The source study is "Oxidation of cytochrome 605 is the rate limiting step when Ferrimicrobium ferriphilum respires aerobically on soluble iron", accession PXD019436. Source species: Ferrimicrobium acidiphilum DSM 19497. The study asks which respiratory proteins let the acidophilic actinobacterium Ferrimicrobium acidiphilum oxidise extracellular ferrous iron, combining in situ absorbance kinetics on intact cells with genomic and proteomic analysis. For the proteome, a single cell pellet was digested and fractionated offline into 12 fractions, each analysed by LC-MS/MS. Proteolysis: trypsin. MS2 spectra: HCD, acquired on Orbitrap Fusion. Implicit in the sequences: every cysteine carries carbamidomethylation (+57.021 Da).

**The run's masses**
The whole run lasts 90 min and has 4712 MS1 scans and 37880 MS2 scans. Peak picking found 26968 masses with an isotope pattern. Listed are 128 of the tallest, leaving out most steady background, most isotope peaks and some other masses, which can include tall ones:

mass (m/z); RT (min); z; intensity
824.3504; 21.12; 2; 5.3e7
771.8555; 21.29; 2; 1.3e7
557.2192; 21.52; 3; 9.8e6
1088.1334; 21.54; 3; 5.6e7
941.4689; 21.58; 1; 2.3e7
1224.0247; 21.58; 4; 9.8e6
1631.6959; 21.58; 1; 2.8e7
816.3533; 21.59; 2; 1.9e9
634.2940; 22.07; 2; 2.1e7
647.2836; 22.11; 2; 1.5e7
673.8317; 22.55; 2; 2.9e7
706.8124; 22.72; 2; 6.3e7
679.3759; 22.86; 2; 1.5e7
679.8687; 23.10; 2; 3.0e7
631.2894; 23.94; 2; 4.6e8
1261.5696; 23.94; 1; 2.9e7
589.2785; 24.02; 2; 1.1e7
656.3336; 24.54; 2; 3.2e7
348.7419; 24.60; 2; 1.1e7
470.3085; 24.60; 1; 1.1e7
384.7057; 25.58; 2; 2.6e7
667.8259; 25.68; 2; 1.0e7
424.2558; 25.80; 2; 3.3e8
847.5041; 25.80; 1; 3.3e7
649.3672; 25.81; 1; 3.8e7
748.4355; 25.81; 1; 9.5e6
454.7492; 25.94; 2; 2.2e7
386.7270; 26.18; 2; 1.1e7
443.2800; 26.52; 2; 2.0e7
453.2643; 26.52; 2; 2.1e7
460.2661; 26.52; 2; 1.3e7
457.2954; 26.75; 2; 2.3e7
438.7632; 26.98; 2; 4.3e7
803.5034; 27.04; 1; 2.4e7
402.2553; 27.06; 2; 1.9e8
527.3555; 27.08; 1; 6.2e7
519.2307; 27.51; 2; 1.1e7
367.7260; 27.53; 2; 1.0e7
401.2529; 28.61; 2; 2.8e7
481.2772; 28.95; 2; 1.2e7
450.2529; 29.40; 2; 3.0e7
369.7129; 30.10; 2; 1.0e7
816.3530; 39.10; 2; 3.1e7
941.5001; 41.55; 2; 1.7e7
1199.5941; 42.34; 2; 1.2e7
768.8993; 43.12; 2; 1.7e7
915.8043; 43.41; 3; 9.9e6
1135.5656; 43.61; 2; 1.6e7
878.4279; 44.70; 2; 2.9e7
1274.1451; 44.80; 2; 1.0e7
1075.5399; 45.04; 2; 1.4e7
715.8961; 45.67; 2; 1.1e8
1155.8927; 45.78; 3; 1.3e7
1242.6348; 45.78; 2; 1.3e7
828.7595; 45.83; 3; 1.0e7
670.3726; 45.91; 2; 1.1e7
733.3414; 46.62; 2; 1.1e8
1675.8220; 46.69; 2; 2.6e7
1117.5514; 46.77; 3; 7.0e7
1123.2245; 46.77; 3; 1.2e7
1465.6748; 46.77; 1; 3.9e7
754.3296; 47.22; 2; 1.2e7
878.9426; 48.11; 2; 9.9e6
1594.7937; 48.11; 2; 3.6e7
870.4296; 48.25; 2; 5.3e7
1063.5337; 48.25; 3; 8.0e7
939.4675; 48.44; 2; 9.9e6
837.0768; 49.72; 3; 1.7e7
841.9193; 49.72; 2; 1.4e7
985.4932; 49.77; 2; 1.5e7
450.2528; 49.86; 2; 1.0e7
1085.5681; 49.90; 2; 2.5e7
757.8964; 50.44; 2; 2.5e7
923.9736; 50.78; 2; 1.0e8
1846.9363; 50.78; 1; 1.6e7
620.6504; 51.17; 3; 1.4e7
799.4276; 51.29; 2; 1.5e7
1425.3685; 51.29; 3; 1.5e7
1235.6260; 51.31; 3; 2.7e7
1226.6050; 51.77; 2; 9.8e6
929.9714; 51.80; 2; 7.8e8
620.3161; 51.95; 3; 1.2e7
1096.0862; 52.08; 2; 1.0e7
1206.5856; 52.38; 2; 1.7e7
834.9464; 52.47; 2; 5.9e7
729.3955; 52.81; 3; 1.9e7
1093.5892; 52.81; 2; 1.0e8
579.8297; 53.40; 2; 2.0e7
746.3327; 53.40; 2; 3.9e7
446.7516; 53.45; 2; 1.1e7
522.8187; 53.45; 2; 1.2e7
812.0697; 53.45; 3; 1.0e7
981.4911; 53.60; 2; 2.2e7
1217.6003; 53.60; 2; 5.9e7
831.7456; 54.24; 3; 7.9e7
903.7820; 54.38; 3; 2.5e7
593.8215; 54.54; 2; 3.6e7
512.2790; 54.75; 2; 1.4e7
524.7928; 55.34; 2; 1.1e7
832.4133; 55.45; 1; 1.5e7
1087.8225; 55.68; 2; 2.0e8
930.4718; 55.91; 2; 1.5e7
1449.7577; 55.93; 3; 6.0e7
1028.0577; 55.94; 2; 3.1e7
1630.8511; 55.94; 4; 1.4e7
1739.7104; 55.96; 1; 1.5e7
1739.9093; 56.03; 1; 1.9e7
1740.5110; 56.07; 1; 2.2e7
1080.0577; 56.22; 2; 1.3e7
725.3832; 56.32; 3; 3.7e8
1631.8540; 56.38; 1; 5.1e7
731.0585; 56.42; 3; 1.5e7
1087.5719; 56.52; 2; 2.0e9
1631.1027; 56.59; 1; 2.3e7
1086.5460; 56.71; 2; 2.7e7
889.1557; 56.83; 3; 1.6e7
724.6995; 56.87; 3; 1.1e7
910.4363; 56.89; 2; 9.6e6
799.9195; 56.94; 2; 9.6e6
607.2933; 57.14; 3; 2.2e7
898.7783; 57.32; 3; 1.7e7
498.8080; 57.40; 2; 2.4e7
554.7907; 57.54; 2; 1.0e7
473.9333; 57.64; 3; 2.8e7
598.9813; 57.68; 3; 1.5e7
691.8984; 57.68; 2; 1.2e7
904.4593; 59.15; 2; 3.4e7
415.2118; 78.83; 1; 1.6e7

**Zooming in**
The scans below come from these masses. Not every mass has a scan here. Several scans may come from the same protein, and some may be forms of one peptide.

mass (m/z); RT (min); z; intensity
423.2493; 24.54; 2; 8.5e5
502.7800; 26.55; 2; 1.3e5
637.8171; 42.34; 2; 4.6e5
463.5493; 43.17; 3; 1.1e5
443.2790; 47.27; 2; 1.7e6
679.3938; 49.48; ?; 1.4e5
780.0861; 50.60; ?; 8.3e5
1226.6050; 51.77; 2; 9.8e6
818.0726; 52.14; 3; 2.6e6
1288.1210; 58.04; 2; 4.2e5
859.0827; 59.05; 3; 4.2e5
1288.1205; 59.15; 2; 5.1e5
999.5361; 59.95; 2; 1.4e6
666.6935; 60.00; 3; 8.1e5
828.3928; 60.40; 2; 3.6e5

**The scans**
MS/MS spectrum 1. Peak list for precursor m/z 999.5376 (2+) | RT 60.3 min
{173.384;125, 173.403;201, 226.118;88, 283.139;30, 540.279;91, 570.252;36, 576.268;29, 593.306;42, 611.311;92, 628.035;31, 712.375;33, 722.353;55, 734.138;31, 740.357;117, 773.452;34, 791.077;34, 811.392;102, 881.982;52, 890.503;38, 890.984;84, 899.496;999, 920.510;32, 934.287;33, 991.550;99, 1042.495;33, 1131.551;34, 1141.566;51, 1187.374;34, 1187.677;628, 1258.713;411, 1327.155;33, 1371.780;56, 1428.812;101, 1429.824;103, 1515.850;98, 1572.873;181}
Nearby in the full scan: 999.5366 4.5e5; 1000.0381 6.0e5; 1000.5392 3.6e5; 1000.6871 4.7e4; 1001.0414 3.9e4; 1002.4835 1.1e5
Peak labels:
m/z 773.45: y7+
m/z 920.51: y8+ +F
m/z 991.55: y9+ +A
m/z 1187.68: y11+ +PV
m/z 1258.71: y12+ +A
m/z 1428.81: y14+ +GI
m/z 1515.85: y15+ +S
m/z 1572.87: y16+ +G
m/z 899.50: y18++ +PQ
m/z 570.25: b6+
m/z 740.36: b8+ +GI
m/z 811.39: b9+ +A
m/z 890.98: y18-NH3++
m/z 226.12: internal-PQ
m/z 283.14: internal-PQG
m/z 540.28: internal-PQGSGI
m/z 1429.82: y14+ isotope
Putative peptide: AEPQGSGIAPVAFELATLAR
Confidence in the match: 99%

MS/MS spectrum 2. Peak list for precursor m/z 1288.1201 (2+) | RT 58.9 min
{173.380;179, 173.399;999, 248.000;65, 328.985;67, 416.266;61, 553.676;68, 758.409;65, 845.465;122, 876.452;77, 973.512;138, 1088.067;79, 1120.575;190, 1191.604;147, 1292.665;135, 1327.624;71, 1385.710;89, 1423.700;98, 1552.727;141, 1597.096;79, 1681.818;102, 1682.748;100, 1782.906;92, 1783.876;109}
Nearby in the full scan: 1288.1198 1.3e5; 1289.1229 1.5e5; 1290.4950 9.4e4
Peak labels:
m/z 416.27: y4+
m/z 758.41: y8+
m/z 973.51: y10+ +QS
m/z 1120.58: y11+ +F
m/z 1191.60: y12+ +A
m/z 1292.67: y13+ +T
m/z 1423.70: y14+ +M
m/z 1552.73: y15+ +E
m/z 1681.82: y16+ +E
m/z 876.45: b9-H2O+
Putative peptide: YISGITSATEEMTAFQSAAAQ[Deamidated]AGIR
Confidence in the match: 70%
Alternatives: YISGITSATEEMTAFQ[Deamidated]SAAAQAGIR [15%]; other [15%]
Too few site-determining ions to place the modification firmly.

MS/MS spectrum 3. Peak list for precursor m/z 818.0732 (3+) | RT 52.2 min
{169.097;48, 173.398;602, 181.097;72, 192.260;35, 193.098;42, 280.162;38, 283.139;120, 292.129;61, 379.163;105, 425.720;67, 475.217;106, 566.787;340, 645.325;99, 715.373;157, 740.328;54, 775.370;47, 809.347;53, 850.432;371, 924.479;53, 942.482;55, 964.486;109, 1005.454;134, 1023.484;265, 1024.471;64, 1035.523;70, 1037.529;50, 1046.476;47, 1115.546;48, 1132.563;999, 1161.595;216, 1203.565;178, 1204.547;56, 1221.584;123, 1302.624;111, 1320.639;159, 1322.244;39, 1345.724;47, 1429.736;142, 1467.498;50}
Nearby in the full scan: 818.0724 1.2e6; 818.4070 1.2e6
Peak labels:
m/z 850.43: y8+
m/z 425.72: y8++
m/z 964.49: y9+ +N
m/z 1035.52: y10+ +A
m/z 1132.56: y11+ +P
m/z 566.79: y11++
m/z 1429.74: y14+ +PTV
m/z 715.37: y14++
m/z 1037.53: y20++
m/z 379.16: b4+
m/z 740.33: b7+ +PTY
m/z 1023.48: b10+ +SPV
m/z 1221.58: b12+ +PT
m/z 1320.64: b13+ +V
m/z 1115.55: y11-NH3+
m/z 809.35: b8-H2O+
m/z 1203.57: b12-H2O+
m/z 193.10: a2+
m/z 169.10: internal-PA
m/z 283.14: internal-PAN
m/z 645.33: internal-PTYSPV
Putative peptide: GYGTPTYSPVPTVPANPFADSVSK
Confidence in the match: 90%

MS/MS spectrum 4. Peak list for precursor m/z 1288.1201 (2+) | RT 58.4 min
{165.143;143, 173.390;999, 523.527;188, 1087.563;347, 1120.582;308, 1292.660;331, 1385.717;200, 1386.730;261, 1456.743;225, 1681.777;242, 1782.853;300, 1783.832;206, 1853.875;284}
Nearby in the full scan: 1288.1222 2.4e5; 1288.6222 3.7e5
Peak labels:
m/z 1120.58: y11+
m/z 1292.66: y13+ +TA
m/z 1681.78: y16+ +EEM
m/z 1782.85: y17+ +T
m/z 1853.88: y18+ +A
Putative peptide: YISGITSATEEMTAFQSAAAQ[Deamidated]AGIR
Confidence in the match: 30%
Alternatives: YISGITSATEEMTAFQ[Deamidated]SAAAQAGIR [25%]; other [45%]
Too few site-determining ions to place the modification firmly.

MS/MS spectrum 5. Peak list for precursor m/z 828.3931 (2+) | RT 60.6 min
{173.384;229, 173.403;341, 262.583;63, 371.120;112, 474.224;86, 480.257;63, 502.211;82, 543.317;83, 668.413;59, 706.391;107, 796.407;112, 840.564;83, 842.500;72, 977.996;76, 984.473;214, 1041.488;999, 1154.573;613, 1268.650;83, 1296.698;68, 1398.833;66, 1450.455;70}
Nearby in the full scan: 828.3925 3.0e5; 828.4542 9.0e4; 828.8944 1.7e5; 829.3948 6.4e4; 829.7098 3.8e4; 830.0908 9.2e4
Peak labels:
m/z 796.41: y6+
m/z 984.47: y8+ +GM
m/z 1041.49: y9+ +G
m/z 1154.57: y10+ +L
m/z 502.21: b5+
m/z 371.12: b4-H2O+
m/z 474.22: a5+
Putative peptide: EGDSLLGGMMFTLER
Confidence in the match: 90%

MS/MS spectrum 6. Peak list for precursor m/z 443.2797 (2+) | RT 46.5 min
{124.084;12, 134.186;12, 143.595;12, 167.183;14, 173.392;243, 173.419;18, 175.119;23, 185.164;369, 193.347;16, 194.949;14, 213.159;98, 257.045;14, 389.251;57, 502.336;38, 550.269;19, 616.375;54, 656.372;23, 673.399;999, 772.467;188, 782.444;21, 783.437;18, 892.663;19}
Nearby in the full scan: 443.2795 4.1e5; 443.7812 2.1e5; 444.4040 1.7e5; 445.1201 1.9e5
Peak labels:
m/z 175.12: y1+ +R
m/z 389.25: y3+ +TI
m/z 502.34: y4+ +L
m/z 616.38: y5+ +N
m/z 673.40: y6+ +G
m/z 772.47: y7+ +V
m/z 213.16: b2+ +LV
m/z 656.37: y6-NH3+
m/z 185.16: a2+
Putative peptide: LVGNLTIR
Confidence in the match: 99%

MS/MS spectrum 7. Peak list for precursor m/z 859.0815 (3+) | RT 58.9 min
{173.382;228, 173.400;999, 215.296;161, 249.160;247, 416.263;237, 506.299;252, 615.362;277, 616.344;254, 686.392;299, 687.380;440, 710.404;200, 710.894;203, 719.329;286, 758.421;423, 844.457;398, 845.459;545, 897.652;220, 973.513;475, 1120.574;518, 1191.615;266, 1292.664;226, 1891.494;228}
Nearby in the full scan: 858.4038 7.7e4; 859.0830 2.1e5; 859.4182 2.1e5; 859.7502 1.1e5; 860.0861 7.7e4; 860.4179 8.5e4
Peak labels:
m/z 416.26: y4+
m/z 616.34: y6+ +AQ[Deamidated]
m/z 687.38: y7+ +A
m/z 758.42: y8+ +A
m/z 845.46: y9+ +S
m/z 973.51: y10+ +Q
m/z 1120.57: y11+ +F
m/z 1191.62: y12+ +A
m/z 1292.66: y13+ +T
m/z 249.16: a2+
Putative peptide: YISGITSATEEMTAFQSAAAQ[Deamidated]AGIR
Confidence in the match: 85%
Alternatives: other [15%]

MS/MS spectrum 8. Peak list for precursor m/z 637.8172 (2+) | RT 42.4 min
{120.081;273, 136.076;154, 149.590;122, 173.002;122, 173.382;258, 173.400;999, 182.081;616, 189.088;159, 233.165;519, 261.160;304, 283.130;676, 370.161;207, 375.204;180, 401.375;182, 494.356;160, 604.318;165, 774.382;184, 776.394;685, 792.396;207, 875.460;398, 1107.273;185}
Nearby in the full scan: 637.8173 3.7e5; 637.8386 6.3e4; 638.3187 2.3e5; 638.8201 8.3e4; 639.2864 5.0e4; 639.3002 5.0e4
Peak labels:
m/z 182.08: y1+ +Y
m/z 283.13: y2+ +T
m/z 370.16: y3+ +S
m/z 261.16: b2+ +FL
m/z 375.20: b3+ +N
m/z 604.32: b6+ +AAS
m/z 792.40: b8+ +TS
m/z 774.38: b8-H2O+
m/z 233.17: a2+
m/z 189.09: internal-ST
m/z 120.08: imm(F)
m/z 136.08: imm(Y)
Putative peptide: FLNAASTSLSTY
Confidence in the match: 99%

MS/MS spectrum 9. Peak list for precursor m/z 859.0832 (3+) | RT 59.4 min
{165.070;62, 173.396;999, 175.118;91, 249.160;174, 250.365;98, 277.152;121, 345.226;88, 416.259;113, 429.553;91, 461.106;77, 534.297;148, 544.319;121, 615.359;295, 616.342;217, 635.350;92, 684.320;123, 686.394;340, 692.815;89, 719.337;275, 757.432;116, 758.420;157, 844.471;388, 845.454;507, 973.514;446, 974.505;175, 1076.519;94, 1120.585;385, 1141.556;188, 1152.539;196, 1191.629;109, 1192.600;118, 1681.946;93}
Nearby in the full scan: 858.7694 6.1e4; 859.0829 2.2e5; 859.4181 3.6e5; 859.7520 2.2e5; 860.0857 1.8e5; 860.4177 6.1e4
The same precursor as scan 7 and at about the same time. A modification may sit on another residue here, which would move the fragments between the two sites. The peaks in common include that scan's y4+, y10+, y11+ and y12+.
Peak labels:
m/z 175.12: y1+ +R
m/z 345.23: y3+ +GI
m/z 416.26: y4+ +A
m/z 544.32: y5+ +Q
m/z 615.36: y6+ +A
m/z 686.39: y7+ +A
m/z 757.43: y8+ +A
m/z 844.47: y9+ +S
m/z 973.51: y10+ +Q[Deamidated]
m/z 1120.59: y11+ +F
m/z 1191.63: y12+ +A
m/z 277.15: b2+ +YI
m/z 534.30: b5+ +SGI
m/z 635.35: b6+ +T
m/z 1152.54: b11+
m/z 1141.56: y23-NH3++
m/z 249.16: a2+
Putative peptide: YISGITSATEEMTAFQ[Deamidated]SAAAQAGIR
Confidence in the match: 95%

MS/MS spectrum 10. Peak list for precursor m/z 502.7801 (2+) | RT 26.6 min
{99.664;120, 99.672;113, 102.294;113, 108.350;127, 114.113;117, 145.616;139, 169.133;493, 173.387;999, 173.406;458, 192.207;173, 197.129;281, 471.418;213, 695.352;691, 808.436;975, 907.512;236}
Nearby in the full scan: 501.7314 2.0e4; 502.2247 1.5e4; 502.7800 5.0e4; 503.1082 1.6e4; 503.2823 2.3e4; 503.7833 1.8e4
Peak labels:
m/z 695.35: y6+
m/z 808.44: y7+ +L
m/z 907.51: y8+ +V
m/z 197.13: b2+ +PV
m/z 169.13: a2+
Putative peptide: PVLGQFTSR
Confidence in the match: 85%
Alternatives: other [15%]

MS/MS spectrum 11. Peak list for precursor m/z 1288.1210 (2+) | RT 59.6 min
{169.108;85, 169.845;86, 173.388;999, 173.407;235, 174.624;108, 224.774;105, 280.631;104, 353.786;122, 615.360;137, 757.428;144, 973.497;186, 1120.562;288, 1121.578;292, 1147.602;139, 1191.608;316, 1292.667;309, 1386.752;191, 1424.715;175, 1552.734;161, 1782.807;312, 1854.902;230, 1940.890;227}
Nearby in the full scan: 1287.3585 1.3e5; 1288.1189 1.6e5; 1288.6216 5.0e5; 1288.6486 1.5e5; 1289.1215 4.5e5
Same neutral mass as scan 9, in a different charge state and at about the same time. Recurring here: scan 9's y6+, y8+, y10+, y11+ and y12+.
Peak labels:
m/z 615.36: y6+
m/z 757.43: y8+ +AA
m/z 973.50: y10+ +Q[Deamidated]S
m/z 1120.56: y11+ +F
m/z 1191.61: y12+ +A
m/z 1292.67: y13+ +T
m/z 1552.73: y15+ +EM
m/z 1782.81: y17+ +TE
m/z 1940.89: y19+ +SA
Putative peptide: YISGITSATEEMTAFQ[Deamidated]SAAAQAGIR
Confidence in the match: 85%
Alternatives: other [15%]

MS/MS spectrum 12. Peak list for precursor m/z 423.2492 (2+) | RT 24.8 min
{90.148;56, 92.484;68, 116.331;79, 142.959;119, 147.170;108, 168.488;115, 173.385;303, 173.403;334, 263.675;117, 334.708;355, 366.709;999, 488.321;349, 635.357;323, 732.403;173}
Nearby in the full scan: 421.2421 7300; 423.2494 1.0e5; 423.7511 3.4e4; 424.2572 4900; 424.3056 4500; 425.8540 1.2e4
Peak labels:
m/z 488.32: y4+
m/z 635.36: y5+ +M[Oxidation]
m/z 732.40: y6+ +P
m/z 366.71: y6++
m/z 334.71: y6-CH4SO++
Putative peptide: IPM[Oxidation]SLIR
Confidence in the match: 98%

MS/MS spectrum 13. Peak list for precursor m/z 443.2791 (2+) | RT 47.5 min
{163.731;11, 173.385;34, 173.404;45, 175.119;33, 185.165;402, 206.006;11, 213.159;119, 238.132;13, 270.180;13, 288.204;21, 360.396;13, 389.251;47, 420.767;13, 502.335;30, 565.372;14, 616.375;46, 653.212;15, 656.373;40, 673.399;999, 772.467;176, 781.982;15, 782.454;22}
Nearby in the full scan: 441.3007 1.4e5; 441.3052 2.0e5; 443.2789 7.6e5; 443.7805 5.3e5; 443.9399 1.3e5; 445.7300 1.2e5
The same precursor as scan 6. Shared peaks include scan 6's b2+, y1+, y3+, y4+, y5+, y6+ and y7+.
Peak labels:
m/z 175.12: y1+ +R
m/z 288.20: y2+ +I
m/z 389.25: y3+ +T
m/z 502.34: y4+ +L
m/z 616.38: y5+ +N
m/z 673.40: y6+ +G
m/z 772.47: y7+ +V
m/z 213.16: b2+ +LV
m/z 270.18: b3+ +G
m/z 656.37: y6-NH3+
m/z 185.17: a2+
Putative peptide: LVGNLTIR
Confidence in the match: 99%

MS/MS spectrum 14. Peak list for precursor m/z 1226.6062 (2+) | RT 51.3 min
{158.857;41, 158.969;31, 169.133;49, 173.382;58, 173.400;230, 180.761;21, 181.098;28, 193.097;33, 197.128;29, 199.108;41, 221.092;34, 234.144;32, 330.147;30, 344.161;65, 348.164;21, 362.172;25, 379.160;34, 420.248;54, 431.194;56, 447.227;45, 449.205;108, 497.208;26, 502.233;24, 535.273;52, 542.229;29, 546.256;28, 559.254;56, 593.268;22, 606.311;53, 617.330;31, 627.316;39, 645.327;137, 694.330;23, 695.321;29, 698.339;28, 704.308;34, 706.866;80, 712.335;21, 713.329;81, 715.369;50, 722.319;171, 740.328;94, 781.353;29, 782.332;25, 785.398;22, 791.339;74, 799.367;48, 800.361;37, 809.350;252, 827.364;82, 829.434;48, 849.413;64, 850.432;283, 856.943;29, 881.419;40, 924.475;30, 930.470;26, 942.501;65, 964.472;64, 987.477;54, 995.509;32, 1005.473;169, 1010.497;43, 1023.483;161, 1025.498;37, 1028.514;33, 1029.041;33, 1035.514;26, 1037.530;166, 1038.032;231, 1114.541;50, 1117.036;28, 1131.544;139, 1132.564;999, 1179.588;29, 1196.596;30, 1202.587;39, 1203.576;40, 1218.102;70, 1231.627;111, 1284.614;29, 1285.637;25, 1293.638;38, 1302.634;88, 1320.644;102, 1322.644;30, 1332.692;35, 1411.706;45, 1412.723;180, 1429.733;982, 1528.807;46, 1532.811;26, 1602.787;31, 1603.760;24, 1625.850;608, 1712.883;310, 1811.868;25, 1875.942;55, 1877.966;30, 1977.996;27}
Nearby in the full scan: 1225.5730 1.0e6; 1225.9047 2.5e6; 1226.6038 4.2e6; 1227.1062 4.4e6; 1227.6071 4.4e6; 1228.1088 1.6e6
Same neutral mass as scan 3, in a different charge state. The peaks in common include that scan's b13+, y8+, y9+, y10+, y11+, y14+, y14++ and y20++.
Peak labels:
m/z 234.14: y2+ +SK
m/z 420.25: y4+ +SV
m/z 535.27: y5+ +D
m/z 606.31: y6+ +A
m/z 850.43: y8+ +PF
m/z 964.47: y9+ +N
m/z 1035.51: y10+ +A
m/z 1132.56: y11+ +P
m/z 1231.63: y12+ +V
m/z 1332.69: y13+ +T
m/z 1429.73: y14+ +P
m/z 715.37: y14++
m/z 1528.81: y15+ +V
m/z 1625.85: y16+ +P
m/z 1712.88: y17+ +S
m/z 856.94: y17++
m/z 1875.94: y18+ +Y
m/z 1037.53: y20++ +PT
m/z 221.09: b2+ +GY
m/z 379.16: b4+ +GT
m/z 740.33: b7+ +PTY
m/z 827.36: b8+ +S
m/z 1023.48: b10+ +PV
m/z 1320.64: b13+ +PTV
m/z 1602.79: b16+ +PAN
m/z 1114.54: y11-H2O+
m/z 1411.71: y14-H2O+
m/z 1412.72: y14-NH3+
m/z 706.87: y14-NH3++
m/z 1028.51: y20-H2O++
m/z 559.25: b6-H2O+
m/z 722.32: b7-H2O+
m/z 809.35: b8-H2O+
m/z 1005.47: b10-H2O+
m/z 1203.58: b12-H2O+
m/z 1302.63: b13-H2O+
m/z 193.10: a2+
m/z 712.34: a7+
m/z 799.37: a8+
m/z 1218.10: precursor-NH3++
m/z 169.13: internal-PV-CO
m/z 181.10: internal-TP-H2O
m/z 197.13: internal-PV
m/z 199.11: internal-TP
m/z 344.16: internal-PTY-H2O
m/z 362.17: internal-PTY
m/z 431.19: internal-PFAD
m/z 447.23: internal-YSPV
m/z 449.21: internal-PTYS
m/z 546.26: internal-PTYSP
m/z 645.33: internal-PTYSPV
m/z 1038.03: y20++ isotope
Putative peptide: GYGTPTYSPVPTVPANPFADSVSK
Confidence in the match: 99%

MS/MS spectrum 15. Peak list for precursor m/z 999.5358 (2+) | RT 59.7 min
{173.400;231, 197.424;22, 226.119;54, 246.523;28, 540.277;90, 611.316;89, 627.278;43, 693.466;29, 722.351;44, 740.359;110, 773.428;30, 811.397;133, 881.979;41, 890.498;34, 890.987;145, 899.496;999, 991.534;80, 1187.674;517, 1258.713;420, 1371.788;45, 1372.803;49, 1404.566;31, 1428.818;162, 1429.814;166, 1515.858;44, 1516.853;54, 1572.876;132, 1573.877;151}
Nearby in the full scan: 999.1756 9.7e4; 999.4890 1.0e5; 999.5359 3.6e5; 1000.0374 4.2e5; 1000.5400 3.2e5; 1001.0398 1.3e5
The same precursor as scan 1. Recurring here: that scan's b8+, b9+, y11+, y12+, y14+, y15+, y16+ and y18++.
Peak labels:
m/z 1187.67: y11+
m/z 1258.71: y12+ +A
m/z 1371.79: y13+ +I
m/z 1428.82: y14+ +G
m/z 1515.86: y15+ +S
m/z 1572.88: y16+ +G
m/z 899.50: y18++ +PQ
m/z 627.28: b7+
m/z 740.36: b8+ +I
m/z 811.40: b9+ +A
m/z 890.50: y18-H2O++
m/z 890.99: y18-NH3++
m/z 722.35: b8-H2O+
m/z 226.12: internal-PQ
m/z 540.28: internal-PQGSGI
m/z 1372.80: y13+ isotope
m/z 1429.81: y14+ isotope
m/z 1516.85: y15+ isotope
m/z 1573.88: y16+ isotope
Putative peptide: AEPQGSGIAPVAFELATLAR
Confidence in the match: 90%

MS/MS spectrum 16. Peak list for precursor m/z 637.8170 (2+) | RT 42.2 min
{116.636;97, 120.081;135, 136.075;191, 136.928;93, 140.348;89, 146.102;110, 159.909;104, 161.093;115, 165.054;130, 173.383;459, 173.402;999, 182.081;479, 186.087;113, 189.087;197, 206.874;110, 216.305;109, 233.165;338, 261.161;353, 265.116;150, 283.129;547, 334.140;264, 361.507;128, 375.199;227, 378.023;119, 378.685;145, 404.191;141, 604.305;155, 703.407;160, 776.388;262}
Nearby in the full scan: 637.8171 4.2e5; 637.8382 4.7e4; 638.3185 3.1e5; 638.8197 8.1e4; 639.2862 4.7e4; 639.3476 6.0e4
The same precursor as scan 8 and at about the same time. Recurring here: scan 8's b2+, b3+, b6+, y1+ and y2+.
Peak labels:
m/z 182.08: y1+ +Y
m/z 283.13: y2+ +T
m/z 261.16: b2+ +FL
m/z 375.20: b3+ +N
m/z 604.31: b6+ +AAS
m/z 265.12: y2-H2O+
m/z 233.17: a2+
m/z 120.08: imm(F)
m/z 136.08: imm(Y)
Putative peptide: FLNAASTSLSTY
Confidence in the match: 85%
Alternatives: other [15%]

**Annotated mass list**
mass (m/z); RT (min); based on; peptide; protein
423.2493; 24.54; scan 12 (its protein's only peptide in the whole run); IPM[Oxidation]SLIR; fumC (rests on one peptide)
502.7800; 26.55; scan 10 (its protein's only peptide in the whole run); PVLGQFTSR; rplC (rests on one peptide)
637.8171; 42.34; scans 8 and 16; FLNAASTSLSTY; appA1
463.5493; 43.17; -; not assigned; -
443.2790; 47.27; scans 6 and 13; LVGNLTIR; yceI
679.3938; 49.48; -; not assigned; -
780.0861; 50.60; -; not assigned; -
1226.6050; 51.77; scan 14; GYGTPTYSPVPTVPANPFADSVSK; appA1
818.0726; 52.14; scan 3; GYGTPTYSPVPTVPANPFADSVSK; appA1
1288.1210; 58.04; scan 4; YISGITSATEEMTAFQSAAAQ[Deamidated]AGIR (only a guess); appA1, if the peptide is right
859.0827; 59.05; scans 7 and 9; YISGITSATEEMTAFQ[Deamidated]SAAAQAGIR; appA1
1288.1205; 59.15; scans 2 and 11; YISGITSATEEMTAFQ[Deamidated]SAAAQAGIR; appA1
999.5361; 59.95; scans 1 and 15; AEPQGSGIAPVAFELATLAR; etfA
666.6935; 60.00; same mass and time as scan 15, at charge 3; AEPQGSGIAPVAFELATLAR; etfA
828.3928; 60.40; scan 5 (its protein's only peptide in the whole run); EGDSLLGGMMFTLER; N-acetyltransferase domain-containing protein (A0A0D8FUA4) (rests on one peptide)

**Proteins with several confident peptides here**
- Scans 2, 3, 7, 8, 9, 11, 14 and 16: 3 peptides of Oligopeptide-binding protein AppA (appA1, A0A0D8FR19). These scans cover residues 230-241, 377-400 and 455-479 of its 615 residues. Scan 4 may belong here too.